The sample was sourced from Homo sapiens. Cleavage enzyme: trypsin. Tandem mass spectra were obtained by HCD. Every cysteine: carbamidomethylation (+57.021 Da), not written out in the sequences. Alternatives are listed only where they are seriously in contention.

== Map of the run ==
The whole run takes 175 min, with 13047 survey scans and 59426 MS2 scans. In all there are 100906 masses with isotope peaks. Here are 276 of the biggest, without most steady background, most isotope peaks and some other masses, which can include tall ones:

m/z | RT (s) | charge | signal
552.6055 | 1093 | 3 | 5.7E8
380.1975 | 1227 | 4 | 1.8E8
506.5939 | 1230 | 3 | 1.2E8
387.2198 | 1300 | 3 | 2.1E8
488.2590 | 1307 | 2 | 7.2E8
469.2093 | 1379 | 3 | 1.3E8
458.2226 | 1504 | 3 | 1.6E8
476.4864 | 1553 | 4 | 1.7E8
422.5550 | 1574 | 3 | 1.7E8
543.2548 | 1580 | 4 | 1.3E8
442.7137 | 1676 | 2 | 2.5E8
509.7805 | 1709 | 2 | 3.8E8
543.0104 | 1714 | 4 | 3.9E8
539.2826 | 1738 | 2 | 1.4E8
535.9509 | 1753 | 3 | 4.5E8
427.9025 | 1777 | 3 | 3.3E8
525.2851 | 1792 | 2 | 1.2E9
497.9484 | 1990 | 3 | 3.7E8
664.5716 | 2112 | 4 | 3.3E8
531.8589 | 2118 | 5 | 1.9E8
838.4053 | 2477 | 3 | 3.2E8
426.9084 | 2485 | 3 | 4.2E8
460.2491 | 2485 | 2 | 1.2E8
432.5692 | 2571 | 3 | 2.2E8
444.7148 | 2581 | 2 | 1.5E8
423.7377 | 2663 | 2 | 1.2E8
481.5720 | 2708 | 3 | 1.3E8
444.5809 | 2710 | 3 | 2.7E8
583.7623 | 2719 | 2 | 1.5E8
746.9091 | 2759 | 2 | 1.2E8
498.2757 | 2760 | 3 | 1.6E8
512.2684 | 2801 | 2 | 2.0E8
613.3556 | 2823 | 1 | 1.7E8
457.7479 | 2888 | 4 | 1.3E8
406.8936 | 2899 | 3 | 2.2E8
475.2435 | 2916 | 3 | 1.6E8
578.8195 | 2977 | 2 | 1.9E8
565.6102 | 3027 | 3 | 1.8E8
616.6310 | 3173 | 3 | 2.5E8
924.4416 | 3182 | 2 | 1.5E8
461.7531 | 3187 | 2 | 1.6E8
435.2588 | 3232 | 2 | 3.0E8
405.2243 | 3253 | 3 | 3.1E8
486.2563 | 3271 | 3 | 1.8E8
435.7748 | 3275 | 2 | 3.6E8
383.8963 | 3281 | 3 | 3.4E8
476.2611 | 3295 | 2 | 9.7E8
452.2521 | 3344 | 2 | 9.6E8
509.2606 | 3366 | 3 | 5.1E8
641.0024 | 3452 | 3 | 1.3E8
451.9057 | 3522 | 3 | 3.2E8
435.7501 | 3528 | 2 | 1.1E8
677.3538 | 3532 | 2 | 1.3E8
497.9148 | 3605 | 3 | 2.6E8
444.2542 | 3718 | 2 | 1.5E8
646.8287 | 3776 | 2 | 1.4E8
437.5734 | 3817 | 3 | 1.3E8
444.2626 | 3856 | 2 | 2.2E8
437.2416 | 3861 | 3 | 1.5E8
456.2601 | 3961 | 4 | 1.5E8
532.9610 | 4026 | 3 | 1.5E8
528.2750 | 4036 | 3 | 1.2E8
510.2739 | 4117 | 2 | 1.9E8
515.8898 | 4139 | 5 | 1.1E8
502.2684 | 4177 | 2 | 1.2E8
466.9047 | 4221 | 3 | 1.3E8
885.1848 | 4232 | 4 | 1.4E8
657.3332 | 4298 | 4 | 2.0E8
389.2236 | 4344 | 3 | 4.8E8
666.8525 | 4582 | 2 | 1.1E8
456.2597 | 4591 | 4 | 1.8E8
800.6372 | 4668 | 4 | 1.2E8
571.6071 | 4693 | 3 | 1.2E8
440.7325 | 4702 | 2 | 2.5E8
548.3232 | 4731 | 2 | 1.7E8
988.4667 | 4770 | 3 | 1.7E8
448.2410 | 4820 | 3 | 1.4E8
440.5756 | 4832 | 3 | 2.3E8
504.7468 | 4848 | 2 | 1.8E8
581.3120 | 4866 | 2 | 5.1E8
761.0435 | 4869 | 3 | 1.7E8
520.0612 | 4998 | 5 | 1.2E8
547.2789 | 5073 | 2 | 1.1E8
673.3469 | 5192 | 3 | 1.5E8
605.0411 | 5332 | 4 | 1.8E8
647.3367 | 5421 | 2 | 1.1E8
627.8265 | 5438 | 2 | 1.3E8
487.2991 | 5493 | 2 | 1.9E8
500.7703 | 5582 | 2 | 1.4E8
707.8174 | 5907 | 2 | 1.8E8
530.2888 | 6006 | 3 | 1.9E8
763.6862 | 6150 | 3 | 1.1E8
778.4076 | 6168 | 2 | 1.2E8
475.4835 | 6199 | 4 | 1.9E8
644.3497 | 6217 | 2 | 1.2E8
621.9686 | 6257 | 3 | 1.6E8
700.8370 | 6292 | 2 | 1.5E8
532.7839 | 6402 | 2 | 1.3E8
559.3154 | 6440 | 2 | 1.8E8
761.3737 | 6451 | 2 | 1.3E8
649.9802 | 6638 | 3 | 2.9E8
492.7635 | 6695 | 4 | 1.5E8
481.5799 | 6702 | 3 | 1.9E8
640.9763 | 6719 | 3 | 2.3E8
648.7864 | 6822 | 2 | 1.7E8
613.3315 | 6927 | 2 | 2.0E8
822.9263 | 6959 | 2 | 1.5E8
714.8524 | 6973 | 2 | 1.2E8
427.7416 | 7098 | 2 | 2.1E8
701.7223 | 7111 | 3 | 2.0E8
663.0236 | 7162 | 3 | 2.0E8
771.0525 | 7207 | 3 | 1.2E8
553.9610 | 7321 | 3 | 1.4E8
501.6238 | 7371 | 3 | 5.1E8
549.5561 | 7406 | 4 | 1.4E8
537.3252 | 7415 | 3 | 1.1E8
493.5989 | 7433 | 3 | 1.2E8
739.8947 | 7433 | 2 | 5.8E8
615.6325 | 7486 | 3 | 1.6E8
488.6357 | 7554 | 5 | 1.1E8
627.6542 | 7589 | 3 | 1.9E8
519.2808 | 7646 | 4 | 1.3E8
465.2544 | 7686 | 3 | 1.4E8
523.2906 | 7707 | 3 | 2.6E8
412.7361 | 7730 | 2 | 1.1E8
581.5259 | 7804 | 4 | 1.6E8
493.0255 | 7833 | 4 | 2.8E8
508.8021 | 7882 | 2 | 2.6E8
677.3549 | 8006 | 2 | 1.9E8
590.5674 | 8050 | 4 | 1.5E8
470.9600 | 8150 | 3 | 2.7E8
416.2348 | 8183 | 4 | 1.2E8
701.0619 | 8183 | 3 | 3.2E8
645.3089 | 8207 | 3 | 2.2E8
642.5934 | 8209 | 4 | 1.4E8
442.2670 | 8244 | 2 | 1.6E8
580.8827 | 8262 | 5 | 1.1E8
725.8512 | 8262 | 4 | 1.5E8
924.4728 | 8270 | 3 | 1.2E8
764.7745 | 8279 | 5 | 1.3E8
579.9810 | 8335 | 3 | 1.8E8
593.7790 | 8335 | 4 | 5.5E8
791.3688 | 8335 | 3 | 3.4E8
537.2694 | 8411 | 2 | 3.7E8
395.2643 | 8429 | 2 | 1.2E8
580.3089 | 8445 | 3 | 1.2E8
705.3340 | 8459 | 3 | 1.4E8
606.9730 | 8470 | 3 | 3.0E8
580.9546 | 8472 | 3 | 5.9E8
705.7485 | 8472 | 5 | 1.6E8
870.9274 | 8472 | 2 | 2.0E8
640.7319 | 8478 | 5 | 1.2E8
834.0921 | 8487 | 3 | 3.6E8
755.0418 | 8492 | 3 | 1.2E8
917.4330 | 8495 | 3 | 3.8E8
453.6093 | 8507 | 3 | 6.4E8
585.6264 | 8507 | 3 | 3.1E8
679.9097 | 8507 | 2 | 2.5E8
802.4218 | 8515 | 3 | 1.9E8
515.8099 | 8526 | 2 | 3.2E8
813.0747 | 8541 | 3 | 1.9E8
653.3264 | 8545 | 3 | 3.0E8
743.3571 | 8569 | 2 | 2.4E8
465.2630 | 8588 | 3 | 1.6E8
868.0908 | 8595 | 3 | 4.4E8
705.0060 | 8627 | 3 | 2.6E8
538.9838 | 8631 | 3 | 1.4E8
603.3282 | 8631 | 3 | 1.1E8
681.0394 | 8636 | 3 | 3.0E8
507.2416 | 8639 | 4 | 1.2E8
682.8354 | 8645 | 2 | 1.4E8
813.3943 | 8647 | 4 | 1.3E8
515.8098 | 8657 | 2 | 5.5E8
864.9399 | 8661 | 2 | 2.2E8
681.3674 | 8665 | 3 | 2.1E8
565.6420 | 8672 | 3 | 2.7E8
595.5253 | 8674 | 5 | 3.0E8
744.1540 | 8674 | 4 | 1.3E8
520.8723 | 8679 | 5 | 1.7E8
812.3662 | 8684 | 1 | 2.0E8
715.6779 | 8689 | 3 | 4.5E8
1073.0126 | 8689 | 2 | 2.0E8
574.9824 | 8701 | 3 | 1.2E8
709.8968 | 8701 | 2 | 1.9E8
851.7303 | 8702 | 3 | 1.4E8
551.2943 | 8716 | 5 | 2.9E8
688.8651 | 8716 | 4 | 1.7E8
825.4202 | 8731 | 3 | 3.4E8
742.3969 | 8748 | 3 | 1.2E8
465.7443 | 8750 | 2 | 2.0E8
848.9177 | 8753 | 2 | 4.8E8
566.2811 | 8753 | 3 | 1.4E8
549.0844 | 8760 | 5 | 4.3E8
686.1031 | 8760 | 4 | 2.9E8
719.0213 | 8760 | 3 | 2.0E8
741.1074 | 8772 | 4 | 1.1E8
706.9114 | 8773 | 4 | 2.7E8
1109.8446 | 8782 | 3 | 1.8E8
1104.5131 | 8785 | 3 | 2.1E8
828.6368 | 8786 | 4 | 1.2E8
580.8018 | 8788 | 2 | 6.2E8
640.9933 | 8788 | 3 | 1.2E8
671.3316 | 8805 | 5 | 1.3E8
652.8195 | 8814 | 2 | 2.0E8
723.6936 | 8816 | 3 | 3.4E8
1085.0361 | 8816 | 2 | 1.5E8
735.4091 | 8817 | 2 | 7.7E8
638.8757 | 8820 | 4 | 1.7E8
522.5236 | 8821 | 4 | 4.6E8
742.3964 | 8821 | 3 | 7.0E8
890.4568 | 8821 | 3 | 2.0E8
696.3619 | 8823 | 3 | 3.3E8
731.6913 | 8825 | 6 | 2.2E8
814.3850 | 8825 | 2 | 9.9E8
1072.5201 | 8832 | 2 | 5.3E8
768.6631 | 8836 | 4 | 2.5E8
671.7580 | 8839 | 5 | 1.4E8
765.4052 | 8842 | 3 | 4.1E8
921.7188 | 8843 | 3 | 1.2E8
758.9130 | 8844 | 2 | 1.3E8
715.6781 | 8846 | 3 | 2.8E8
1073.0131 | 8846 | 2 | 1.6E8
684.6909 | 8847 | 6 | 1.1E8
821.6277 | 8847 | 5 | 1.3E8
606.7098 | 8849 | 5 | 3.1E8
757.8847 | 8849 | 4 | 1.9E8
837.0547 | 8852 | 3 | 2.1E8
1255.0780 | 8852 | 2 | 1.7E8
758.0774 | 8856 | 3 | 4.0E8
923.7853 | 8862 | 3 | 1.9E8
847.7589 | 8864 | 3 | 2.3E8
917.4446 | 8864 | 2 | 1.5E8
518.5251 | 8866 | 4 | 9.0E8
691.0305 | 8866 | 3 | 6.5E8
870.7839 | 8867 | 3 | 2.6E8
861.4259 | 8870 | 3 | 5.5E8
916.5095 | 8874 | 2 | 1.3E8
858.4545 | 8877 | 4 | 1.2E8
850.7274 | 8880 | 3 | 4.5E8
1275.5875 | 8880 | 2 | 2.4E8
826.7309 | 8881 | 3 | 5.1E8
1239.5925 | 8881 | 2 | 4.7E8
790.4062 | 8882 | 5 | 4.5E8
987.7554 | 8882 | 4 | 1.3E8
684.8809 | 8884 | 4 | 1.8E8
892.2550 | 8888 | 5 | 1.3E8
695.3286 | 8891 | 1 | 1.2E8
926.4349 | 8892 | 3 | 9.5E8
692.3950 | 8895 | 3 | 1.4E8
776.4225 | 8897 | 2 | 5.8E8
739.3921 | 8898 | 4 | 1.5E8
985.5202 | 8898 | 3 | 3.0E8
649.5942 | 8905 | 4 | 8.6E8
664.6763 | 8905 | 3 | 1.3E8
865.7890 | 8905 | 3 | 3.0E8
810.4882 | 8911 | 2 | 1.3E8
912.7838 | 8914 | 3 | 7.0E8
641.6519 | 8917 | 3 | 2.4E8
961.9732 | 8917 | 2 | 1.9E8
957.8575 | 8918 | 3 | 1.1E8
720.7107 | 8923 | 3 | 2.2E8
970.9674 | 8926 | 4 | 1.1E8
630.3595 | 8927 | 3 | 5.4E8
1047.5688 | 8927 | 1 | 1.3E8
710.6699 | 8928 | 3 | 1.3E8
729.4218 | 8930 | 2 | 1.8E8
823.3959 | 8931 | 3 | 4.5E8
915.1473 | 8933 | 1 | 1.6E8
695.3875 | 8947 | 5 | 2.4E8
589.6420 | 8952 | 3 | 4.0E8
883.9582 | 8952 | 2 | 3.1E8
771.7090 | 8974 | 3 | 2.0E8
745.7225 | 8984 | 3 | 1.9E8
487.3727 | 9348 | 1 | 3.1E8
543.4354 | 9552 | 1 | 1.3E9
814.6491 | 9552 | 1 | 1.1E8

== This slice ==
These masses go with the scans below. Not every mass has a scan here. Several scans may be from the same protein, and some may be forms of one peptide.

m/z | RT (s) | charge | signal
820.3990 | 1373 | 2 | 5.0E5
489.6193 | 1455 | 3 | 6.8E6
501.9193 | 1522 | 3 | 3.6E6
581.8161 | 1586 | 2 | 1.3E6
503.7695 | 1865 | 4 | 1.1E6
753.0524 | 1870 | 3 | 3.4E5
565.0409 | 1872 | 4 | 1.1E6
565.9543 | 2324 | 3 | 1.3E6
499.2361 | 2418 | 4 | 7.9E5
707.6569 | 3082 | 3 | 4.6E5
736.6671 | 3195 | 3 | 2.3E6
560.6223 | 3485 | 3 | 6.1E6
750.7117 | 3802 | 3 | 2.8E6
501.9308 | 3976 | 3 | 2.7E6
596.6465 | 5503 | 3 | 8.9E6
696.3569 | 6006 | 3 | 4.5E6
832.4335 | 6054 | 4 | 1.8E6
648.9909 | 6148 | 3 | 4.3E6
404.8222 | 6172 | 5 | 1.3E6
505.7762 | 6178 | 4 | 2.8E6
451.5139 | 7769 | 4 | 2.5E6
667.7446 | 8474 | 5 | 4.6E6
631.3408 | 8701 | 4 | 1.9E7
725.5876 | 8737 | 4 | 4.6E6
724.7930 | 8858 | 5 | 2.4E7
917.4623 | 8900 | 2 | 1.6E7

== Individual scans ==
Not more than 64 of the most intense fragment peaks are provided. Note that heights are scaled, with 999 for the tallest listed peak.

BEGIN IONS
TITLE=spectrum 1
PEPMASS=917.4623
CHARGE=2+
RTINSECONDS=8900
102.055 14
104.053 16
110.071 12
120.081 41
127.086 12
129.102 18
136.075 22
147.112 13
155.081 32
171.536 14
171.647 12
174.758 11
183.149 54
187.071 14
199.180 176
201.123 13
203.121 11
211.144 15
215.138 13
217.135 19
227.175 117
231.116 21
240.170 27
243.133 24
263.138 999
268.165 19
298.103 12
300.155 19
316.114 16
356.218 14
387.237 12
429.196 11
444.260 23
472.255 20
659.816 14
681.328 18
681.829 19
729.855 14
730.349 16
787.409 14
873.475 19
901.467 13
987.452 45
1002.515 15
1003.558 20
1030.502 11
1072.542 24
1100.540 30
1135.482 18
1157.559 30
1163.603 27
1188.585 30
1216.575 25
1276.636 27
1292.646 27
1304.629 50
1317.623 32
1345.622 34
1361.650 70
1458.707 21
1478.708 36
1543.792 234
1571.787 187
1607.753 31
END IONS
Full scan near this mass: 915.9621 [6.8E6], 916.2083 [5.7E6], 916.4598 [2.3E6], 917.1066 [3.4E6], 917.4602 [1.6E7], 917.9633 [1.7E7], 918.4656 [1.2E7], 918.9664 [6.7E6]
Peak assignments: {"263.138": "y2 +PF", "1163.603": "y10", "1292.646": "y11 +E", "1478.708": "y13 +GE", "1607.753": "y14 +E", "227.175": "b2 +LL", "356.218": "b3 +E", "987.452": "b8", "1100.540": "b9 +I", "1157.559": "b10 +G", "1304.629": "b11 +F", "1361.650": "b12 +G", "681.328": "b12^2+", "1458.707": "b13 +P", "729.855": "b13^2+", "1571.787": "b14 +I", "199.180": "a2", "1072.542": "a9", "1276.636": "a11", "1543.792": "a14", "127.086": "internal-GP-CO", "155.081": "internal-GP", "183.149": "internal-PI-CO", "187.071": "internal-EG", "211.144": "internal-PI", "215.138": "internal-LE-CO", "243.133": "internal-LE", "268.165": "internal-GPI", "298.103": "internal-EGE-H2O", "300.155": "internal-LEG", "316.114": "internal-EGE", "429.196": "internal-LEGE", "102.055": "E immonium", "120.081": "F immonium", "681.829": "b12^2+ M+1"}
Interpretation: LLEGEECRIGFGPIPF, confident

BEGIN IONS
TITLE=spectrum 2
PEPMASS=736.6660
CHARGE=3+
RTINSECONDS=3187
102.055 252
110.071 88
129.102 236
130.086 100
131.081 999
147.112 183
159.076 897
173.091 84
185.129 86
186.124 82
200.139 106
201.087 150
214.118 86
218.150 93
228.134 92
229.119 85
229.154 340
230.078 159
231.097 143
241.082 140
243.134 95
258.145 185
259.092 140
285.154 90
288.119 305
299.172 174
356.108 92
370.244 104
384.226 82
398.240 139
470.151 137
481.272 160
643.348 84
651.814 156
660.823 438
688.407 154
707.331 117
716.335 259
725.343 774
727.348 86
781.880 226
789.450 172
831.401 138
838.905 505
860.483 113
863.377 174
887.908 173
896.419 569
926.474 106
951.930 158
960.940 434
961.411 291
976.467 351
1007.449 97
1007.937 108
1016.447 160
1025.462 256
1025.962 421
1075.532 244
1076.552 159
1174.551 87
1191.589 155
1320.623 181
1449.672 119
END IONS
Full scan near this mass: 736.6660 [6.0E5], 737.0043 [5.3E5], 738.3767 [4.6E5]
Peak assignments: {"147.112": "y1 +K", "218.150": "y2 +A", "688.407": "y7", "789.450": "y8 +T", "860.483": "y9 +A", "481.272": "y10^2+ +T", "1076.552": "y11 +D", "1191.589": "y12 +D", "1320.623": "y13 +E", "660.823": "y13^2+", "1449.672": "y14 +E", "725.343": "y14^2+", "781.880": "y15^2+ +L", "838.905": "y16^2+ +N", "896.419": "y17^2+ +D", "960.940": "y18^2+ +E", "1025.462": "y19^2+ +E", "159.076": "b2 +SA", "288.119": "b3 +E", "129.102": "y1-H2O", "130.086": "y1-NH3", "200.139": "y2-H2O", "370.244": "y4-H2O", "1174.551": "y12-NH3", "651.814": "y13-H2O^2+", "716.335": "y14-H2O^2+", "887.908": "y17-NH3^2+", "951.930": "y18-H2O^2+", "1016.447": "y19-H2O^2+", "131.081": "a2", "173.091": "internal-TA", "185.129": "internal-LA", "201.087": "internal-AE", "228.134": "internal-NL", "230.078": "internal-DN", "231.097": "internal-EE-CO", "241.082": "internal-EE-H2O", "243.134": "internal-LE", "259.092": "internal-EE", "102.055": "E immonium", "1025.962": "y19^2+ M+1"}
Interpretation: SAEEDNLEEDDTATSGRGLAK, confident

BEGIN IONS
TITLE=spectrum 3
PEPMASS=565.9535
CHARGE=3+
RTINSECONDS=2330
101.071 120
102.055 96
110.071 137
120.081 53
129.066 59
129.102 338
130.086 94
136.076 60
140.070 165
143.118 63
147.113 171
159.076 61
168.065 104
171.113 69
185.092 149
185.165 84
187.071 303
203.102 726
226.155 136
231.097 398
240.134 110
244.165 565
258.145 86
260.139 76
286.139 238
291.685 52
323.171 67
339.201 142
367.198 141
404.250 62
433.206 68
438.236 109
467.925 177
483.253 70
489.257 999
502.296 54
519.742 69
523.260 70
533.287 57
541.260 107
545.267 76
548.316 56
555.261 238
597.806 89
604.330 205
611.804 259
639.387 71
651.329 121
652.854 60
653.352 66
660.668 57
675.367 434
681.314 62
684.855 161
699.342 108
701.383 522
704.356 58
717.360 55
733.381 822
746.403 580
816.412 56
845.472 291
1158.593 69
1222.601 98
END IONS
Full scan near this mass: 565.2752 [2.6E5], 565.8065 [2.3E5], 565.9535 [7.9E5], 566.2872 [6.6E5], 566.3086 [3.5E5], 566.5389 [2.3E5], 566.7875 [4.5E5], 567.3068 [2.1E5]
Peak assignments: {"147.113": "y1 +K", "244.165": "y2 +P", "291.685": "y6^2+", "639.387": "y7 +G", "684.855": "y15^2+", "733.381": "y16^2+ +P", "489.257": "y16^3+", "231.097": "b2 +TE", "129.102": "y1-H2O", "130.086": "y1-NH3", "226.155": "y2-H2O", "652.854": "y15-CH4SO^2+", "701.383": "y16-CH4SO^2+", "203.102": "a2", "339.201": "internal-PGAL", "102.055": "E immonium", "653.352": "y15-CH4SO^2+ M+1"}
Interpretation: TEPGARM(+15.99)GPGSGPGALPK, fairly confident

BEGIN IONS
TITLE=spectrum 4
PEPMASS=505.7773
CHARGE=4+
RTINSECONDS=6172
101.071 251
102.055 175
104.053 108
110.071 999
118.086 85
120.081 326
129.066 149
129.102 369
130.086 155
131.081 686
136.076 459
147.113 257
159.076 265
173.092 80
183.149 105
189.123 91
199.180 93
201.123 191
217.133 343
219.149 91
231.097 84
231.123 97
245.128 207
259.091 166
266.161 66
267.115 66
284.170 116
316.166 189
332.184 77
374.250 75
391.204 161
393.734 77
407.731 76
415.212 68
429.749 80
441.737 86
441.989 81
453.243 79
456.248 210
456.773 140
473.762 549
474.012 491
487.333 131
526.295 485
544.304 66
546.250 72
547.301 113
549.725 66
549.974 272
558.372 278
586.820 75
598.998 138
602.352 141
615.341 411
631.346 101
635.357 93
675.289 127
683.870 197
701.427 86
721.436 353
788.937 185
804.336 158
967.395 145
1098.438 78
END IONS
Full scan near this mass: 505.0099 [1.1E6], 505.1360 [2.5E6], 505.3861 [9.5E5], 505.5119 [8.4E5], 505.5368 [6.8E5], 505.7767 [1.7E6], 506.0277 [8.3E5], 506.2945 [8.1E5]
Peak assignments: {"147.113": "y1 +K", "374.250": "y3 +AR", "487.333": "y4 +L", "558.372": "y5 +A", "721.436": "y6 +Y", "429.749": "y7^2+ +H", "615.341": "y12^2+", "683.870": "y13^2+ +H", "456.248": "y13^3+", "788.937": "y15^2+ +PL", "526.295": "y15^3+", "549.974": "y16^3+ +A", "598.998": "y17^3+ +F", "631.346": "y18^3+ +P", "473.762": "y18^4+", "129.066": "b2 +GA", "129.102": "y1-H2O", "130.086": "y1-NH3", "101.071": "a2", "201.123": "internal-SL", "217.133": "internal-PF-CO", "245.128": "internal-PF", "316.166": "internal-APF", "110.071": "H immonium", "120.081": "F immonium", "136.076": "Y immonium", "474.012": "y18^4+ M+1"}
Interpretation: GAPFAPLHGGGSLHYALARK, confident

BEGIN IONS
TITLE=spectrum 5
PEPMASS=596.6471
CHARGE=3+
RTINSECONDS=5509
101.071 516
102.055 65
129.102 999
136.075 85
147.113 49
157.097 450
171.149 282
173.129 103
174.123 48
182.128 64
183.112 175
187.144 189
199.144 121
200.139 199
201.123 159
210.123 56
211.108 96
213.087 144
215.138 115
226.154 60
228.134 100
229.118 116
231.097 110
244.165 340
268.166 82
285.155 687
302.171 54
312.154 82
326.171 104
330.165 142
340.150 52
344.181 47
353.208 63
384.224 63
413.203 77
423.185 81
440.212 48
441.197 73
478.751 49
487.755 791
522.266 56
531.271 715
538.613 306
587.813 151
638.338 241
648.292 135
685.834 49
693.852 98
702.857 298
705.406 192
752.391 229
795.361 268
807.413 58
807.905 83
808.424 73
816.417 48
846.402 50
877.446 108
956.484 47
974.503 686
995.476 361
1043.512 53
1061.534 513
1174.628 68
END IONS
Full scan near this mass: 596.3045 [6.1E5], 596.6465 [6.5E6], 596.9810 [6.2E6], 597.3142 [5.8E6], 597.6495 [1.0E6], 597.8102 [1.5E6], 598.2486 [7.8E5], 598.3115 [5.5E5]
Peak assignments: {"147.113": "y1 +K", "244.165": "y2 +P", "705.406": "y6", "353.208": "y6^2+", "877.446": "y8 +GD", "974.503": "y9 +P", "487.755": "y9^2+", "1061.534": "y10 +S", "531.271": "y10^2+", "1174.628": "y11 +I", "587.813": "y11^2+", "638.338": "y12^2+ +T", "702.857": "y13^2+ +E", "752.391": "y14^2+ +V", "816.417": "y15^2+ +Q", "157.097": "b2 +GV", "285.155": "b3 +Q", "384.224": "b4 +V", "226.154": "y2-H2O", "956.484": "y9-H2O", "478.751": "y9-H2O^2+", "522.266": "y10-H2O^2+", "693.852": "y13-H2O^2+", "807.413": "y15-H2O^2+", "807.905": "y15-NH3^2+", "129.102": "a2", "173.129": "internal-IS-CO", "183.112": "internal-IS-H2O", "187.144": "internal-TI-CO", "200.139": "internal-VQ-CO", "201.123": "internal-IS", "211.108": "internal-VE-H2O", "213.087": "internal-ET-H2O", "215.138": "internal-TI", "228.134": "internal-VQ", "229.118": "internal-VE", "231.097": "internal-ET", "302.171": "internal-TIS", "312.154": "internal-VET-H2O", "326.171": "internal-ETI-H2O", "330.165": "internal-VET", "344.181": "internal-ETI", "101.071": "Q immonium", "102.055": "E immonium"}
Interpretation: GVQVETISPGDGRTFPK, confident

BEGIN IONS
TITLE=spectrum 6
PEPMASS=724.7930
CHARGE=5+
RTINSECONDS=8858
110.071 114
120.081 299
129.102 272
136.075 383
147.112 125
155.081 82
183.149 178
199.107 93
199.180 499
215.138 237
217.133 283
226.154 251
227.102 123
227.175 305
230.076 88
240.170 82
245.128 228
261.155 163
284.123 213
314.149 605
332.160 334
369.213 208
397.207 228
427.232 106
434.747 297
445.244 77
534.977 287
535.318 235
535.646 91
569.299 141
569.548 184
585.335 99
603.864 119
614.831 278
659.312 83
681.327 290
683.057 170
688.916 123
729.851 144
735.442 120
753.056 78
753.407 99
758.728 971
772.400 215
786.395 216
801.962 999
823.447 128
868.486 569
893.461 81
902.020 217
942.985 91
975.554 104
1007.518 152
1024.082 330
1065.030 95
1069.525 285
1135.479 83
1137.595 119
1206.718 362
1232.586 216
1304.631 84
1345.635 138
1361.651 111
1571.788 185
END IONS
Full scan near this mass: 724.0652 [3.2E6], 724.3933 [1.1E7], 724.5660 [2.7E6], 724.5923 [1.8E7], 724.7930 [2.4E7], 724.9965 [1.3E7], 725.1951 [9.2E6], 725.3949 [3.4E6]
Peak assignments: {"147.112": "y1 +K", "585.335": "y5", "868.486": "y8 +PSV", "434.747": "y8^2+", "1206.718": "y11 +PKI", "603.864": "y11^2+", "688.916": "y13^2+ +GL", "801.962": "y15^2+ +PE", "534.977": "y15^3+", "902.020": "y17^2+ +SL", "975.554": "y18^2+ +F", "1024.082": "y19^2+ +P", "683.057": "y19^3+", "227.175": "b2 +LL", "1304.631": "b11", "1361.651": "b12 +G", "681.327": "b12^2+", "729.851": "b13^2+ +P", "1571.788": "b14 +I", "786.395": "b14^2+", "129.102": "y1-H2O", "199.180": "a2", "155.081": "internal-GP", "199.107": "internal-PE-CO", "217.133": "internal-PF-CO", "226.154": "internal-PK", "227.102": "internal-PE", "245.128": "internal-PF", "284.123": "internal-PEG", "314.149": "internal-PFS-H2O", "332.160": "internal-PFS", "397.207": "internal-LPEG", "445.244": "internal-IPFS", "110.071": "H immonium", "120.081": "F immonium"}
Interpretation: LLEGEECRIGFGPIPFSLPEGLPKIPSVSTHIK with an M+2 precursor, fairly confident

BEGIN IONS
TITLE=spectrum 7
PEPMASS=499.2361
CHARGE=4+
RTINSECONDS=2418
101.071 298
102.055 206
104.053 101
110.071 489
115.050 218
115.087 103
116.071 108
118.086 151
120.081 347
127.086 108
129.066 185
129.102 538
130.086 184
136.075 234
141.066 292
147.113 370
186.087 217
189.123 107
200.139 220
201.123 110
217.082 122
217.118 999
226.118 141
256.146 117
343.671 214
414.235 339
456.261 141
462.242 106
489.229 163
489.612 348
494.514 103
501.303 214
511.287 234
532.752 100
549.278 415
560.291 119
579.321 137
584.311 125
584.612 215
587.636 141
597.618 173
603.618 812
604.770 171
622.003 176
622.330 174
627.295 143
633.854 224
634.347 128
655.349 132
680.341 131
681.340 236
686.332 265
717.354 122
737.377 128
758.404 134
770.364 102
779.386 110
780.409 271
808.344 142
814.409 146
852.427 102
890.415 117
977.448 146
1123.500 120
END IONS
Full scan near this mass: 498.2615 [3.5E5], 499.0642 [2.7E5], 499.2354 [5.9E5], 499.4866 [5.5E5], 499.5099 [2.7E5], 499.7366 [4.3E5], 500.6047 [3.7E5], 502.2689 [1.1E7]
Peak assignments: {"462.242": "y3 +WTR", "549.278": "y4 +S", "686.332": "y5 +H", "343.671": "y5^2+", "890.415": "y7 +GF", "977.448": "y8 +S", "489.229": "y8^2+", "532.752": "y9^2+ +S", "604.770": "y11^2+ +GS", "584.612": "y17^3+", "603.618": "y18^3+ +G", "627.295": "y19^3+ +A", "115.050": "b2 +GG", "186.087": "b3 +A", "110.071": "H immonium", "120.081": "F immonium"}
Interpretation: GGAGGTRSAAGSSSGFHSWTR, confident

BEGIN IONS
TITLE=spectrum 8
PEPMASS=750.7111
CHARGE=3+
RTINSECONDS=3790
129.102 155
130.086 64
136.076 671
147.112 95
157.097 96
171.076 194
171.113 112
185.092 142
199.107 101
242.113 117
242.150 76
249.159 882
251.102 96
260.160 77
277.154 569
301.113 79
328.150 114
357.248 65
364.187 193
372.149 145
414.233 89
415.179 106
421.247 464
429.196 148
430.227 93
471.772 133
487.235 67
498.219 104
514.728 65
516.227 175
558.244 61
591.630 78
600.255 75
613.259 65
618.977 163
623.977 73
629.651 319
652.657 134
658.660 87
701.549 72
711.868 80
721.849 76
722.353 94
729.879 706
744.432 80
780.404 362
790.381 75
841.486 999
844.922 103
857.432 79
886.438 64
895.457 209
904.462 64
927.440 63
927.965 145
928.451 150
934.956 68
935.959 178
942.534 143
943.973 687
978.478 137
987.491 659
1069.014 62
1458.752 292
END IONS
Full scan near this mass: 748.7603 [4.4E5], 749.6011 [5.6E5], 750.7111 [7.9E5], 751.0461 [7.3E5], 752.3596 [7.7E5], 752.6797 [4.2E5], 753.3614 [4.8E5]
Peak assignments: {"147.112": "y1 +K", "357.248": "y3 +PL", "744.432": "y7", "841.486": "y8 +P", "421.247": "y8^2+", "942.534": "y9 +T", "471.772": "y9^2+", "1458.752": "y15", "729.879": "y15^2+", "780.404": "y16^2+ +T", "844.922": "y17^2+ +E", "943.973": "y19^2+ +PT", "629.651": "y19^3+", "987.491": "y20^2+ +S", "658.660": "y20^3+", "1069.014": "y21^2+ +Y", "277.154": "b2 +LY", "364.187": "b3 +S", "129.102": "y1-H2O", "130.086": "y1-NH3", "886.438": "y18-H2O^2+", "978.478": "y20-H2O^2+", "249.159": "a2", "157.097": "internal-SP-CO", "171.113": "internal-PT-CO", "185.092": "internal-SP", "199.107": "internal-PT", "242.113": "internal-PSG", "251.102": "internal-YS", "328.150": "internal-PTE", "415.179": "internal-SPTE", "429.196": "internal-PTET", "136.076": "Y immonium"}
Interpretation: LYSPTETPSGSSTTPSSGRPLK, confident

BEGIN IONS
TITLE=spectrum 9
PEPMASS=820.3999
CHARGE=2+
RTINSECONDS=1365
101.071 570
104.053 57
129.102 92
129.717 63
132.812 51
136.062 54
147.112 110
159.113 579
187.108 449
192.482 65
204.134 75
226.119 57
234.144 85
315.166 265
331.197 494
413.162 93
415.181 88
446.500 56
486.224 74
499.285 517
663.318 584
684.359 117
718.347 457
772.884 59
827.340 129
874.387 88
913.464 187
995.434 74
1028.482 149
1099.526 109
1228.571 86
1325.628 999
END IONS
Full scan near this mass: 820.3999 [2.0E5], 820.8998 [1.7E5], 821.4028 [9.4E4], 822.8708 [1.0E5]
Peak assignments: {"147.112": "y1 +K", "234.144": "y2 +S", "331.197": "y3 +P", "499.285": "y5 +PA", "684.359": "y7 +GQ", "913.464": "y9 +TQ", "1028.482": "y10 +D", "1099.526": "y11 +A", "1228.571": "y12 +E", "1325.628": "y13 +P", "663.318": "y13^2+", "187.108": "b2 +SV", "315.166": "b3 +Q", "129.102": "y1-H2O", "718.347": "y14-H2O^2+", "995.434": "b10-H2O", "159.113": "a2", "226.119": "internal-QP", "413.162": "internal-PEAD", "101.071": "Q immonium"}
Interpretation: SVQPEADTQGQPAPSK, confident

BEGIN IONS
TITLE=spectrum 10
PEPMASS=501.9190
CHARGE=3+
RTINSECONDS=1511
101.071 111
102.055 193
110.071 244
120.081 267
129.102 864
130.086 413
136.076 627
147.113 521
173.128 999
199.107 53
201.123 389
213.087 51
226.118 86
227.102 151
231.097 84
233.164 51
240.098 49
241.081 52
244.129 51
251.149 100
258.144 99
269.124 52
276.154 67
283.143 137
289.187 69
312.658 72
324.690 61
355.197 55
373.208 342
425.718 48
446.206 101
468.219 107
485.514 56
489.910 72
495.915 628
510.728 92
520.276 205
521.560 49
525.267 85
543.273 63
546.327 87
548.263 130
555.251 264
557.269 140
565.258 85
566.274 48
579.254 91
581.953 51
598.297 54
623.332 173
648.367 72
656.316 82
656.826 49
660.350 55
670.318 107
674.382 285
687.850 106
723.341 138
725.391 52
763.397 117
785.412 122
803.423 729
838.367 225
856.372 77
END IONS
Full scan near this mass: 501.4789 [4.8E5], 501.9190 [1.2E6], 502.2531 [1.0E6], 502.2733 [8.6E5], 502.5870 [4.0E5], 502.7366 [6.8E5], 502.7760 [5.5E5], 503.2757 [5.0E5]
Peak assignments: {"147.113": "y1 +K", "276.154": "y2 +E", "373.208": "y3 +P", "520.276": "y4 +F", "648.367": "y5 +K", "324.690": "y5^2+", "763.397": "y6 +D", "623.332": "y11^2+", "687.850": "y12^2+ +E", "670.318": "b6", "856.372": "b8 +AD", "566.274": "b10^2+ +KF", "129.102": "y1-H2O", "130.086": "y1-NH3", "258.144": "y2-H2O", "355.197": "y3-H2O", "241.081": "b2-H2O", "468.219": "b4-H2O", "555.251": "b5-H2O", "723.341": "b7-H2O", "838.367": "b8-H2O", "557.269": "b10-H2O^2+", "102.055": "a1", "231.097": "a2", "495.915": "prec-H2O^3+", "199.107": "internal-PE-CO", "227.102": "internal-PE", "244.129": "internal-DK", "120.081": "F immonium"}
Interpretation: EEARSPADKFPEK, confident

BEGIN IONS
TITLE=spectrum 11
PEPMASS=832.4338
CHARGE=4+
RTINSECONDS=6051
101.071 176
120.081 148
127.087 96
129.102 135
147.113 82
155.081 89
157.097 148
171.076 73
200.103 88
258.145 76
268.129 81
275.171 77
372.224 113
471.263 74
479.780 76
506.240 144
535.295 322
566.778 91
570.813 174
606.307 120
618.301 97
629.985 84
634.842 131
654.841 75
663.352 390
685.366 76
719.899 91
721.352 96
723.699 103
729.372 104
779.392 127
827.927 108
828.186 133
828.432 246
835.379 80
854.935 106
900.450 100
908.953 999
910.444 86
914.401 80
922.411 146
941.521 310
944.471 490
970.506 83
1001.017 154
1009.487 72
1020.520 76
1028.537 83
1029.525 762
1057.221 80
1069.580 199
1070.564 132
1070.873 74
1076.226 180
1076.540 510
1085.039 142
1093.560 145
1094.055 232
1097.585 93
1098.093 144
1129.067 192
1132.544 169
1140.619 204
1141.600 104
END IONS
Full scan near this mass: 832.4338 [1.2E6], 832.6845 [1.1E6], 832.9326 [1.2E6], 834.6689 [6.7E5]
Peak assignments: {"147.113": "y1 +K", "275.171": "y2 +Q", "835.379": "y8", "922.411": "y9 +S", "1132.544": "y11 +PL", "566.778": "y11^2+", "908.953": "y17^2+", "606.307": "y17^3+", "944.471": "y18^2+ +A", "629.985": "y18^3+", "1001.017": "y19^2+ +L", "1029.525": "y20^2+ +G", "1093.560": "y21^2+ +Q", "729.372": "y21^3+", "1129.067": "y22^2+ +A", "1057.221": "y30^3+", "1076.226": "y31^3+ +G", "157.097": "b2 +VG", "618.301": "b6", "828.432": "b8 +PL", "941.521": "b9 +L", "471.263": "b9^2+", "1069.580": "b10 +Q", "535.295": "b10^2+", "1140.619": "b11 +A", "570.813": "b11^2+", "634.842": "b12^2+ +Q", "663.352": "b13^2+ +G", "719.899": "b14^2+ +L", "1097.585": "b21^2+", "258.145": "y2-NH3", "900.450": "y17-NH3^2+", "1020.520": "y20-H2O^2+", "1085.039": "y21-NH3^2+", "654.841": "b13-NH3^2+", "129.102": "a2", "827.927": "prec-NH3^4+", "200.103": "internal-QA", "685.366": "internal-PSERSK", "101.071": "Q immonium", "1094.055": "y21^2+ M+1", "1098.093": "b21^2+ M+1"}
Interpretation: VGSSMRPLLQAQGLAPSERSKPLSSGTGEEQK with an M+1 precursor, confident

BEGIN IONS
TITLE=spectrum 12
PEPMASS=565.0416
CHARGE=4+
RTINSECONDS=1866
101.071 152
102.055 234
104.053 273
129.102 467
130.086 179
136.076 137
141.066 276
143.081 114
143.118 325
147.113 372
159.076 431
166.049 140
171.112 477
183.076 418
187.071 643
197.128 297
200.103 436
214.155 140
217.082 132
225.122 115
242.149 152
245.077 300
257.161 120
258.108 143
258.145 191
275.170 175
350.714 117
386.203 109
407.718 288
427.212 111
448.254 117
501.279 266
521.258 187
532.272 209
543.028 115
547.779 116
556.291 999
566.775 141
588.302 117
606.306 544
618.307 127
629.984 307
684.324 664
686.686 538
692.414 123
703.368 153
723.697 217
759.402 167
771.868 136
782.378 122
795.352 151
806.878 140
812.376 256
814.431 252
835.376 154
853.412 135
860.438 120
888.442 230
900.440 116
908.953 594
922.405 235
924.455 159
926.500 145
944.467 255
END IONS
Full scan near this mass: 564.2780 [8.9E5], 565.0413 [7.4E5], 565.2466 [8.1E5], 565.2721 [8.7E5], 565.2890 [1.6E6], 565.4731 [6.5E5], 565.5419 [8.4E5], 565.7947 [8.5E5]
Peak assignments: {"147.113": "y1 +K", "275.170": "y2 +Q", "835.376": "y8", "922.405": "y9 +S", "566.775": "y11^2+ +PL", "908.953": "y17^2+", "606.306": "y17^3+", "944.467": "y18^2+ +A", "629.984": "y18^3+", "686.686": "y20^3+ +GL", "200.103": "b2 +AQ", "129.102": "y1-H2O", "130.086": "y1-NH3", "257.161": "y2-H2O", "258.145": "y2-NH3", "386.203": "y3-H2O", "900.440": "y17-NH3^2+", "183.076": "b2-NH3", "703.368": "b14-NH3^2+", "242.149": "internal-GLA", "501.279": "internal-ERSK", "101.071": "Q immonium", "102.055": "E immonium"}
Interpretation: AQGLAPSERSKPLSSGTGEEQK, fairly confident

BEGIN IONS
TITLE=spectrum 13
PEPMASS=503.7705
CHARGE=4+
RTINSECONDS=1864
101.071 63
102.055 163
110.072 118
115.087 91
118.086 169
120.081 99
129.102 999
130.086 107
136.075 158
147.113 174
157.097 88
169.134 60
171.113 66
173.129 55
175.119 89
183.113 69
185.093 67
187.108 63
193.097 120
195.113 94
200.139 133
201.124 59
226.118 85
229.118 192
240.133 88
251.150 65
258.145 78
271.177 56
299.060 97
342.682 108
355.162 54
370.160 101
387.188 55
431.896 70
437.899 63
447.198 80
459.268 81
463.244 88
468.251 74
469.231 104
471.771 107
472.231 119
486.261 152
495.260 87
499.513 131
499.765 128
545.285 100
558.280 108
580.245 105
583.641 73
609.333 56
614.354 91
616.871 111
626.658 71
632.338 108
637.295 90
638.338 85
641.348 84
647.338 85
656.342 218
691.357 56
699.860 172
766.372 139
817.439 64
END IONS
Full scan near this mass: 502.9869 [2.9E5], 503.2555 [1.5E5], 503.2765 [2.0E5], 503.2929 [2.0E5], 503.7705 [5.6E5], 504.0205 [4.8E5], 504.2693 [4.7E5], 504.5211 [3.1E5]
Peak assignments: {"147.113": "y1 +K", "558.280": "y9^2+", "486.261": "b4", "129.102": "y1-H2O", "130.086": "y1-NH3", "468.251": "b4-H2O", "469.231": "b4-NH3", "102.055": "a1", "499.513": "prec-NH3^4+", "101.071": "Q immonium", "499.765": "prec-NH3^4+ M+1"}
Interpretation: EEVKSPVKEEEKPQEVK, tentative

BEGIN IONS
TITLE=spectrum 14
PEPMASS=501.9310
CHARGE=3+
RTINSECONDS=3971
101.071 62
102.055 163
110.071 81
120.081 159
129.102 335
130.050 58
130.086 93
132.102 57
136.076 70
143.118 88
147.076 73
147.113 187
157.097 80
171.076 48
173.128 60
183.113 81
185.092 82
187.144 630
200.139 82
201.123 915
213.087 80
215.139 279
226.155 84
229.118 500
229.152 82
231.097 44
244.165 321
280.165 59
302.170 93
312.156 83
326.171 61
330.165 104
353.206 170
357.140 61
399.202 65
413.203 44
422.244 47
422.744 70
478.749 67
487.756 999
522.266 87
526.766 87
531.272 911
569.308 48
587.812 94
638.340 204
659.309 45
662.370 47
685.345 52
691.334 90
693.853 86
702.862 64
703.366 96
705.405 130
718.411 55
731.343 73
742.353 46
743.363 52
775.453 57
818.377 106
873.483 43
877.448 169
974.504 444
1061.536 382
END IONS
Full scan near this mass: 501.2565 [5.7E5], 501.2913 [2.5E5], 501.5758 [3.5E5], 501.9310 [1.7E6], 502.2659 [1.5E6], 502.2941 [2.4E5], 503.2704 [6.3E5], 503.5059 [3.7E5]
Against scan 5, this peptide measures about 284.15 Da lighter. Recurring here: that scan's y8, y9, y9^2+, y10, y10^2+, y11^2+, y12^2+ and y13^2+.
Peak assignments: {"147.113": "y1 +K", "244.165": "y2 +P", "705.405": "y6", "353.206": "y6^2+", "877.448": "y8 +GD", "974.504": "y9 +P", "487.756": "y9^2+", "1061.536": "y10 +S", "531.272": "y10^2+", "587.812": "y11^2+ +I", "638.340": "y12^2+ +T", "702.862": "y13^2+ +E", "229.118": "b2 +VE", "330.165": "b3 +T", "129.102": "y1-H2O", "130.086": "y1-NH3", "226.155": "y2-H2O", "478.749": "y9-H2O^2+", "522.266": "y10-H2O^2+", "693.853": "y13-H2O^2+", "312.156": "b3-H2O", "201.123": "a2", "302.170": "a3", "157.097": "internal-SP-CO", "185.092": "internal-SP", "187.144": "internal-TI-CO", "213.087": "internal-ET-H2O", "215.139": "internal-TI", "231.097": "internal-ET", "357.140": "internal-SPGD", "102.055": "E immonium", "120.081": "F immonium", "703.366": "y13^2+ M+1"}
Interpretation: VETISPGDGRTFPK, confident

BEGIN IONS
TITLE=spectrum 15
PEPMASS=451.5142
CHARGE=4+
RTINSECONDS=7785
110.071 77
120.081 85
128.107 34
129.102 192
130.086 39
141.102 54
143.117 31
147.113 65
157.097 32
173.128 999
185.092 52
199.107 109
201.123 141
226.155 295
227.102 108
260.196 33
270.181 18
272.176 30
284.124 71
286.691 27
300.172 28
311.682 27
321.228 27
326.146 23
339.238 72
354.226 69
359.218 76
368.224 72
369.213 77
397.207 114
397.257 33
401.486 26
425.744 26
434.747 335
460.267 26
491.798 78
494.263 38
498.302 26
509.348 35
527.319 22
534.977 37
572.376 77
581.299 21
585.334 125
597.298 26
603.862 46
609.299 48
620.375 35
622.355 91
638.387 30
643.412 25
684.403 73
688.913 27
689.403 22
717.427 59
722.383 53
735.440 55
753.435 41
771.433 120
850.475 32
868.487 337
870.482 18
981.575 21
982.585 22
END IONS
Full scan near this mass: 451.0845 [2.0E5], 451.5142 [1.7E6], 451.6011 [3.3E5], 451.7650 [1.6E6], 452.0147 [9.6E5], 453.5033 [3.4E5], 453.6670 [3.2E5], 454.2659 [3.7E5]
Peak assignments: {"147.113": "y1 +K", "260.196": "y2 +I", "397.257": "y3 +H", "498.302": "y4 +T", "585.334": "y5 +S", "684.403": "y6 +V", "771.433": "y7 +S", "868.487": "y8 +P", "434.747": "y8^2+", "981.575": "y9 +I", "603.862": "y11^2+ +PK", "688.913": "y13^2+ +GL", "753.435": "y14^2+ +E", "534.977": "y15^3+ +P", "401.486": "y15^4+", "201.123": "b2 +SL", "129.102": "y1-H2O", "130.086": "y1-NH3", "850.475": "y8-H2O", "425.744": "y8-H2O^2+", "173.128": "a2", "270.181": "a3", "157.097": "internal-PS-CO", "185.092": "internal-PS", "199.107": "internal-PE-CO", "226.155": "internal-PK", "227.102": "internal-PE", "284.124": "internal-PEG", "326.146": "internal-STH", "339.238": "internal-LPK", "397.207": "internal-LPEG", "494.263": "internal-PEGLP", "609.299": "internal-PSVSTH", "622.355": "internal-PEGLPK", "110.071": "H immonium", "982.585": "y9 M+1"}
Interpretation: SLPEGLPKIPSVSTHIK, confident

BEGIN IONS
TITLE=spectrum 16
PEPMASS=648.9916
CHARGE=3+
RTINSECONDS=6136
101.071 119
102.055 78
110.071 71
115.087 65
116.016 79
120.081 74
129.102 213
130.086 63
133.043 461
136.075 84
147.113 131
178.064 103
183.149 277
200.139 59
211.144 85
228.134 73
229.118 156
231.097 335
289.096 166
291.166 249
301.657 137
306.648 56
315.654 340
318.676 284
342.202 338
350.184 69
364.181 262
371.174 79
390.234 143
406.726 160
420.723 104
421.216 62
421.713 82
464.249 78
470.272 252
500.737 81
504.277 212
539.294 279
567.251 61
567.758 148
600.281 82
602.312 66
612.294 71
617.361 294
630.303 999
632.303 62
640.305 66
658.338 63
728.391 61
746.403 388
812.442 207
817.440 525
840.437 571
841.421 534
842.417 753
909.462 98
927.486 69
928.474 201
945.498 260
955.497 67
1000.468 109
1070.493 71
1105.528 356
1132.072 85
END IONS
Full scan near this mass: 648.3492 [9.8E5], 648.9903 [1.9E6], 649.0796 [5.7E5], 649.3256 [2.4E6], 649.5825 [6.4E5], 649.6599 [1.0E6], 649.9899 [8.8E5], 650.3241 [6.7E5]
Peak assignments: {"147.113": "y1 +K", "291.166": "y3 +GS", "390.234": "y4 +V", "504.277": "y5 +N", "617.361": "y6 +L", "746.403": "y7 +E", "817.440": "y8 +A", "945.498": "y9 +Q", "1105.528": "y10 +C", "658.338": "y12^2+ +PL", "470.272": "b4", "630.303": "b5 +C", "315.654": "b5^2+", "364.181": "b6^2+ +P", "840.437": "b7 +L", "420.723": "b7^2+", "1000.468": "b8 +C", "500.737": "b8^2+", "600.281": "b10^2+ +QA", "129.102": "y1-H2O", "130.086": "y1-NH3", "728.391": "y7-H2O", "927.486": "y9-H2O", "928.474": "y9-NH3", "464.249": "y9-H2O^2+", "612.294": "b5-H2O", "306.648": "b5-H2O^2+", "102.055": "a1", "812.442": "a7", "183.149": "internal-PL-CO", "200.139": "internal-LN-CO", "211.144": "internal-PL", "228.134": "internal-LN", "289.096": "internal-CQ", "371.174": "internal-ICP", "101.071": "Q immonium", "133.043": "C(cam) immonium"}
Interpretation: ERAICPLCQAELNVGSK, confident

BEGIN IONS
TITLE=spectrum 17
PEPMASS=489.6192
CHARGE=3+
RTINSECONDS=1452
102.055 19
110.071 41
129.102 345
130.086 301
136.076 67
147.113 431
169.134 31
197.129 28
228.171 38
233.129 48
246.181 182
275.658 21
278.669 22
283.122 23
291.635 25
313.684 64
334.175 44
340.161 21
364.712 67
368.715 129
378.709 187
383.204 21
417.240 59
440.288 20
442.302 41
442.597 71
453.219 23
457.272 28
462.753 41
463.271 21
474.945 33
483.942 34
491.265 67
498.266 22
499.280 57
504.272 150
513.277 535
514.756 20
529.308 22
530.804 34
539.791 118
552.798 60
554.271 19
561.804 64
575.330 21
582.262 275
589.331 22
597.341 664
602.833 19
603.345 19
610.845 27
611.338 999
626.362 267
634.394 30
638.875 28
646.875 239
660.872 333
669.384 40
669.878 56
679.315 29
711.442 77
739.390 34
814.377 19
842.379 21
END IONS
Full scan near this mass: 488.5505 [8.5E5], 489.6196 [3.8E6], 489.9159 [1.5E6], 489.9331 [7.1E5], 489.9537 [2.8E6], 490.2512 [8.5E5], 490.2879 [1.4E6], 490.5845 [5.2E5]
Peak assignments: {"147.113": "y1 +K", "246.181": "y2 +V", "442.302": "y4 +PV", "711.442": "y7 +PAT", "278.669": "b5^2+", "378.709": "b7^2+ +AE", "462.753": "b9^2+ +PA", "513.277": "b10^2+ +T", "561.804": "b11^2+ +P", "611.338": "b12^2+ +V", "660.872": "b13^2+ +V", "129.102": "y1-H2O", "130.086": "y1-NH3", "228.171": "y2-H2O", "383.204": "b4-NH3", "739.390": "b7-NH3", "504.272": "b10-H2O^2+", "552.798": "b11-H2O^2+", "483.942": "prec-NH3^3+", "169.134": "internal-PV-CO", "197.129": "internal-PV", "102.055": "E immonium"}
Interpretation: SGVRRAEPATPVVK, confident

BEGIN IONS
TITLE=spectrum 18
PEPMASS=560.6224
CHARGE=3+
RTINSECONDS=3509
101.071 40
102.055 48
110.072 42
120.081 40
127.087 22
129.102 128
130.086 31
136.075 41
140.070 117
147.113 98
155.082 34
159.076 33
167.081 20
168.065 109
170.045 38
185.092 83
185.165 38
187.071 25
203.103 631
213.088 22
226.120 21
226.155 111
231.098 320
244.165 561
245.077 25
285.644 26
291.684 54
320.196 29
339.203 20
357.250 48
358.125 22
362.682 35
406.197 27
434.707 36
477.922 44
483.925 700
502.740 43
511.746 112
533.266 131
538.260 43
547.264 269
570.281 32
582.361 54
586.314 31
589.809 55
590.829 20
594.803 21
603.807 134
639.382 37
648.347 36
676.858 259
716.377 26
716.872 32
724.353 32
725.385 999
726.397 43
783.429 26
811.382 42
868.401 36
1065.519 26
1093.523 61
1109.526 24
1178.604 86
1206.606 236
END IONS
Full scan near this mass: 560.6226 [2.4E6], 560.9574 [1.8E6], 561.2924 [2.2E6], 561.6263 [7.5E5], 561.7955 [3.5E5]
Against scan 3, the neutral mass is about 15.99 Da lighter. Shared peaks include that scan's b2, y1, y2, y6^2+ and y7. Moved by the same mass, divided by the ion's charge: that scan's y15^2+ to 676.858, y16^2+ to 725.385, y16^3+ to 483.925.
Peak assignments: {"147.113": "y1 +K", "244.165": "y2 +P", "357.250": "y3 +L", "582.361": "y6 +PGA", "291.684": "y6^2+", "639.382": "y7 +G", "320.196": "y7^2+", "783.429": "y9 +GS", "648.347": "y14^2+", "676.858": "y15^2+ +G", "725.385": "y16^2+ +P", "483.925": "y16^3+", "231.098": "b2 +TE", "129.102": "y1-H2O", "130.086": "y1-NH3", "226.155": "y2-H2O", "716.377": "y16-H2O^2+", "716.872": "y16-NH3^2+", "213.088": "b2-H2O", "203.103": "a2", "127.087": "internal-PG-CO", "155.082": "internal-PG", "226.120": "internal-PGA", "339.203": "internal-PGAL", "570.281": "internal-PGARMG", "102.055": "E immonium"}
Interpretation: TEPGARMGPGSGPGALPK, confident

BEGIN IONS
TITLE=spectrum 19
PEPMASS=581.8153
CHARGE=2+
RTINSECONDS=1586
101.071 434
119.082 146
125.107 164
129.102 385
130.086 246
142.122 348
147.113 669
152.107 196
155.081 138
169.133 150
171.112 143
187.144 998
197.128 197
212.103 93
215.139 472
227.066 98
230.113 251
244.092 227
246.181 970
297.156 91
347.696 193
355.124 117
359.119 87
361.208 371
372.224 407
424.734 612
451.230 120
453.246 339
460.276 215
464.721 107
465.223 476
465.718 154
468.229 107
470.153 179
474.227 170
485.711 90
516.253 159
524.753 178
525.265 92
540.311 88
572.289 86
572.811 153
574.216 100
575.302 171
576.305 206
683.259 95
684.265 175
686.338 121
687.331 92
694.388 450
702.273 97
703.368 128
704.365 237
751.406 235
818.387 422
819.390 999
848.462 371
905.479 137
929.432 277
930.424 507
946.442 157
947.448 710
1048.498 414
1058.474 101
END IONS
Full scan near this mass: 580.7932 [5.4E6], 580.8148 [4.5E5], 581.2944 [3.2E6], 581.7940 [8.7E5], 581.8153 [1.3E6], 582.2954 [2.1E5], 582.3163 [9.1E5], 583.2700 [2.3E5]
Peak assignments: {"147.113": "y1 +K", "372.224": "y4 +PGA", "540.311": "y6 +PA", "694.388": "y8 +PG", "347.696": "y8^2+", "751.406": "y9 +G", "848.462": "y10 +P", "424.734": "y10^2+", "905.479": "y11 +G", "453.246": "y11^2+", "525.265": "y13^2+ +GS", "171.112": "b2 +LG", "129.102": "y1-H2O", "130.086": "y1-NH3", "297.156": "b4-H2O", "451.230": "b6-H2O", "572.811": "prec-H2O^2+", "212.103": "internal-GPG"}
Interpretation: LGSGPGPGPAPGAK, confident

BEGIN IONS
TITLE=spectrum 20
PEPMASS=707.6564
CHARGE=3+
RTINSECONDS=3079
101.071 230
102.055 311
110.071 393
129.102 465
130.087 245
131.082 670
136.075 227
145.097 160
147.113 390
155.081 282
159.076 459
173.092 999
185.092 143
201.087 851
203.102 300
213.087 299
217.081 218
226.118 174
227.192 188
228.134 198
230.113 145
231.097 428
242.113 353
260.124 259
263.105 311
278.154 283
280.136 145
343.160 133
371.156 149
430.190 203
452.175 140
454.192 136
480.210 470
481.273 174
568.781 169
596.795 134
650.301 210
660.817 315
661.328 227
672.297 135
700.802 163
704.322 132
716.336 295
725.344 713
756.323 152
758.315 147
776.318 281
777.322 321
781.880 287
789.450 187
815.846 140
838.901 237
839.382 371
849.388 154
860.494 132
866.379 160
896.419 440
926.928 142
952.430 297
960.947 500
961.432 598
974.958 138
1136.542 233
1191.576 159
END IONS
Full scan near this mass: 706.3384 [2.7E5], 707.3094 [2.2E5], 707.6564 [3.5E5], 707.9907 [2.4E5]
Relative to scan 2, the neutral mass is about 87.03 Da lighter. Shared peaks include that scan's y10^2+, y12, y13^2+, y14^2+, y15^2+, y16^2+, y17^2+ and y18^2+. Shifted by that mass: that scan's b3 to 201.087 (b2 here).
Peak assignments: {"147.113": "y1 +K", "789.450": "y8", "860.494": "y9 +A", "481.273": "y10^2+ +T", "1191.576": "y12 +DD", "660.817": "y13^2+ +E", "725.344": "y14^2+ +E", "781.880": "y15^2+ +L", "838.901": "y16^2+ +N", "896.419": "y17^2+ +D", "960.947": "y18^2+ +E", "201.087": "b2 +AE", "952.430": "b18^2+", "129.102": "y1-H2O", "130.087": "y1-NH3", "716.336": "y14-H2O^2+", "173.092": "a2", "242.113": "internal-ATS-H2O", "260.124": "internal-ATS", "343.160": "internal-DNL", "102.055": "E immonium"}
Interpretation: AEEDNLEEDDTATSGRGLAK, confident

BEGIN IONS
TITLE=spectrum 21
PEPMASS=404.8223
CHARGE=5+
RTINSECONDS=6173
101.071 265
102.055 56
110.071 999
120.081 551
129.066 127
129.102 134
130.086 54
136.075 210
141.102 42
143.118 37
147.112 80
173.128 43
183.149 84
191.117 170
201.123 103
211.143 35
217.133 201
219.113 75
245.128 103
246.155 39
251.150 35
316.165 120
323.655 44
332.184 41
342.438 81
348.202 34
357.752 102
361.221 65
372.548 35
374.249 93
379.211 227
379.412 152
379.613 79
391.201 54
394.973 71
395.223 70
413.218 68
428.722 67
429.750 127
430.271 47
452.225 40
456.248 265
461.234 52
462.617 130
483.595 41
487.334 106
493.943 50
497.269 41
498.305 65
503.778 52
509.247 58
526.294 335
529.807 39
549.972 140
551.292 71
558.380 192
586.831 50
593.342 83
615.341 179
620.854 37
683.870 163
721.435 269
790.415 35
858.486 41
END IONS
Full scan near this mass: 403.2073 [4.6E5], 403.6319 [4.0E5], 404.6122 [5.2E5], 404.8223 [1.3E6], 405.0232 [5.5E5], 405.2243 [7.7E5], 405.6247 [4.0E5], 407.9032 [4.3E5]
The same neutral mass as scan 4, at another charge and at about the same time. Recurring here: scan 4's y4, y6, y7^2+, y12^2+, y13^2+, y13^3+, y15^3+ and y16^3+.
Peak assignments: {"147.112": "y1 +K", "374.249": "y3 +AR", "487.334": "y4 +L", "721.435": "y6 +YA", "361.221": "y6^2+", "858.486": "y7 +H", "429.750": "y7^2+", "529.807": "y9^2+ +SL", "372.548": "y10^3+ +G", "586.831": "y11^2+ +G", "615.341": "y12^2+ +G", "683.870": "y13^2+ +H", "456.248": "y13^3+", "493.943": "y14^3+ +L", "526.294": "y15^3+ +P", "549.972": "y16^3+ +A", "379.211": "y18^5+ +PF", "129.066": "b2 +GA", "129.102": "y1-H2O", "130.086": "y1-NH3", "101.071": "a2", "173.128": "internal-SL-CO", "183.149": "internal-PL-CO", "191.117": "internal-FA-CO", "201.123": "internal-SL", "211.143": "internal-PL", "217.133": "internal-PF-CO", "219.113": "internal-FA", "245.128": "internal-PF", "251.150": "internal-LH", "316.165": "internal-APF", "348.202": "internal-PLH", "413.218": "internal-PFAP", "110.071": "H immonium", "120.081": "F immonium", "136.075": "Y immonium", "379.412": "y18^5+ M+1", "379.613": "y18^5+ M+2"}
Interpretation: GAPFAPLHGGGSLHYALARK, confident

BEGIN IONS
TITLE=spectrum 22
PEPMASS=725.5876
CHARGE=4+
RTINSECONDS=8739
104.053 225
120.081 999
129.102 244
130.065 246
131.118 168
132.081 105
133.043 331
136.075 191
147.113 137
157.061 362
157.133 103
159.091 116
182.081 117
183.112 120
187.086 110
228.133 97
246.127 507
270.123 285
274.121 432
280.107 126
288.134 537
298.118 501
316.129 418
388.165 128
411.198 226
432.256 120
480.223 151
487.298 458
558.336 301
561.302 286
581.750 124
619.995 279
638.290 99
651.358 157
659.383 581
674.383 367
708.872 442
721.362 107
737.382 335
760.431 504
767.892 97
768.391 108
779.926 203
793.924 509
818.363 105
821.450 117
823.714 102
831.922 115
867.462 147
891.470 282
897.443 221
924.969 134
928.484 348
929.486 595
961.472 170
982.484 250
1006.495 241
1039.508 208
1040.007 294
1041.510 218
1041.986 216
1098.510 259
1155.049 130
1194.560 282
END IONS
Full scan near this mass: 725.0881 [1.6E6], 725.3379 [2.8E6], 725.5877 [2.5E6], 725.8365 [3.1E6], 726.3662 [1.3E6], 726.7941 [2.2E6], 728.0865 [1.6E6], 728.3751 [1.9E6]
Peak assignments: {"147.113": "y1 +K", "487.298": "y4 +PRS", "558.336": "y5 +A", "659.383": "y6 +T", "760.431": "y7 +T", "891.470": "y8 +M", "1006.495": "y9 +D", "1194.560": "y11 +GM", "767.892": "y14^2+ +RAL", "831.922": "y15^2+ +Q", "897.443": "y16^2+ +M", "961.472": "y17^2+ +Q", "1098.510": "y19^2+ +NC", "1155.049": "y20^2+ +L", "823.714": "y21^3+ +C", "316.129": "b2 +EW", "129.102": "y1-H2O", "298.118": "b2-H2O", "411.198": "b3-H2O", "288.134": "a2", "388.165": "internal-CLN", "104.053": "M immonium", "133.043": "C(cam) immonium", "159.091": "W immonium", "768.391": "y14^2+ M+1"}
Interpretation: EWLCLNCQMQRALGMDMTTAPRSK with an M+2 precursor, confident

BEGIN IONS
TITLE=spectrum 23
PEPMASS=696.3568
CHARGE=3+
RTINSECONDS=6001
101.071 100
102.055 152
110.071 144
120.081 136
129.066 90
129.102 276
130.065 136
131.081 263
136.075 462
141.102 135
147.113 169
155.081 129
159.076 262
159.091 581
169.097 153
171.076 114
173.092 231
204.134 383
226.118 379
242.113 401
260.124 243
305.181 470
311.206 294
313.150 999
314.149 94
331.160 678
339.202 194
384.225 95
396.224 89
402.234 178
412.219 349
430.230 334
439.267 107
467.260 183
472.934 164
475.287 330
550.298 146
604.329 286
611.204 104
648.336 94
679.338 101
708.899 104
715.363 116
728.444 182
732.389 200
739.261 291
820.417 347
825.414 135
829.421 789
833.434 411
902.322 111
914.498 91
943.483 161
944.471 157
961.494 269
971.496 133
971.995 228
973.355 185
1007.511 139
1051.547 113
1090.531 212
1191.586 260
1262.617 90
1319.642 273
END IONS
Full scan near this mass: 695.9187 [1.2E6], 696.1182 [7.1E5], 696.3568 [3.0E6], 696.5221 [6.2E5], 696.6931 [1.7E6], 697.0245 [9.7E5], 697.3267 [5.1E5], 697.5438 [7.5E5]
Peak assignments: {"147.113": "y1 +K", "204.134": "y2 +G", "305.181": "y3 +T", "475.287": "y5 +GL", "604.329": "y6 +E", "732.389": "y7 +Q", "833.434": "y8 +T", "961.494": "y9 +Q", "1090.531": "y10 +E", "1191.586": "y11 +T", "1262.617": "y12 +A", "1319.642": "y13 +G", "829.421": "y17^2+", "159.076": "b2 +SA", "260.124": "b3 +T", "331.160": "b4 +A", "430.230": "b5 +V", "129.102": "y1-H2O", "715.363": "y7-NH3", "943.483": "y9-H2O", "944.471": "y9-NH3", "820.417": "y17-H2O^2+", "242.113": "b3-H2O", "313.150": "b4-H2O", "412.219": "b5-H2O", "131.081": "a2", "402.234": "a5", "129.066": "internal-AG", "141.102": "internal-PA-CO", "155.081": "internal-AT-H2O", "169.097": "internal-PA", "173.092": "internal-AT", "226.118": "internal-PAG", "339.202": "internal-AVPA", "396.224": "internal-PAGLG", "467.260": "internal-PAGLGA", "101.071": "Q immonium", "102.055": "E immonium"}
Interpretation: SATAVPAGLGATEQTQEGLTGK, confident

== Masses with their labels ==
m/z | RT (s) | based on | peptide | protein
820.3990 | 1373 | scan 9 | SVQPEADTQGQPAPSK | BSN
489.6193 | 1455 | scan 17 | SGVRRAEPATPVVK | BSN
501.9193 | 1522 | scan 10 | EEARSPADKFPEK | NEFH
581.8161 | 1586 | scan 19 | LGSGPGPGPAPGAK | BSN
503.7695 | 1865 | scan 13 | EEVKSPVKEEEKPQEVK (uncertain) | NEFH, if the peptide is right
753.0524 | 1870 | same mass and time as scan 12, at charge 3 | AQGLAPSERSKPLSSGTGEEQK | BSN
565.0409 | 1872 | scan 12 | AQGLAPSERSKPLSSGTGEEQK | BSN
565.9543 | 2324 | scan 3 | TEPGARM(+15.99)GPGSGPGALPK | BSN
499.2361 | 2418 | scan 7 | GGAGGTRSAAGSSSGFHSWTR | NEFH
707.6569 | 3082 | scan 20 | AEEDNLEEDDTATSGRGLAK | BSN
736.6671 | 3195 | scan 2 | SAEEDNLEEDDTATSGRGLAK | BSN
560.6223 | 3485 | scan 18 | TEPGARMGPGSGPGALPK | BSN
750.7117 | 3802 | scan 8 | LYSPTETPSGSSTTPSSGRPLK | BSN
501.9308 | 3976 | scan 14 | VETISPGDGRTFPK | FKBP1A
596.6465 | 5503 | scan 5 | GVQVETISPGDGRTFPK | FKBP1A
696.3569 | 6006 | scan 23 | SATAVPAGLGATEQTQEGLTGK | BSN
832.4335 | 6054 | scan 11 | VGSSMRPLLQAQGLAPSERSKPLSSGTGEEQK with an M+1 precursor | BSN
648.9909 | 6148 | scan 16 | ERAICPLCQAELNVGSK | BSN
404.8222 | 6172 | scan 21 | GAPFAPLHGGGSLHYALARK | NEFH
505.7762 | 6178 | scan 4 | GAPFAPLHGGGSLHYALARK | NEFH
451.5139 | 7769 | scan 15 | SLPEGLPKIPSVSTHIK | NEFH
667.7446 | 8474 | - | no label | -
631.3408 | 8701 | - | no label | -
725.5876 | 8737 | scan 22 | EWLCLNCQMQRALGMDMTTAPRSK with an M+2 precursor | BSN
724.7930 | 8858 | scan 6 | LLEGEECRIGFGPIPFSLPEGLPKIPSVSTHIK with an M+2 precursor | NEFH
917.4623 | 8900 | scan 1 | LLEGEECRIGFGPIPF | NEFH

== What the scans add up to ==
- Scans 1, 4, 6, 7, 10, 15 and 21: 6 peptides of Neurofilament heavy polypeptide (NEFH, P12036). These scans cover residues 12-52, 405-437 and 772-784 of its 1020 residues. Scan 13 may belong here too.
- Scans 2, 3, 8, 9, 11, 12, 16, 17, 18, 19, 20, 22 and 23: 12 peptides of Protein bassoon (BSN, Q9UPA5). These scans cover residues 214-237, 328-349, 366-381, 400-431, 461-477, 637-650, 727-758, 851-871 and 1161-1182 of its 3926 residues.
- Scans 5 and 14: 2 peptides of Peptidyl-prolyl cis-trans isomerase FKBP1A (FKBP1A, P62942). These scans cover residues 2-18 of its 108 residues.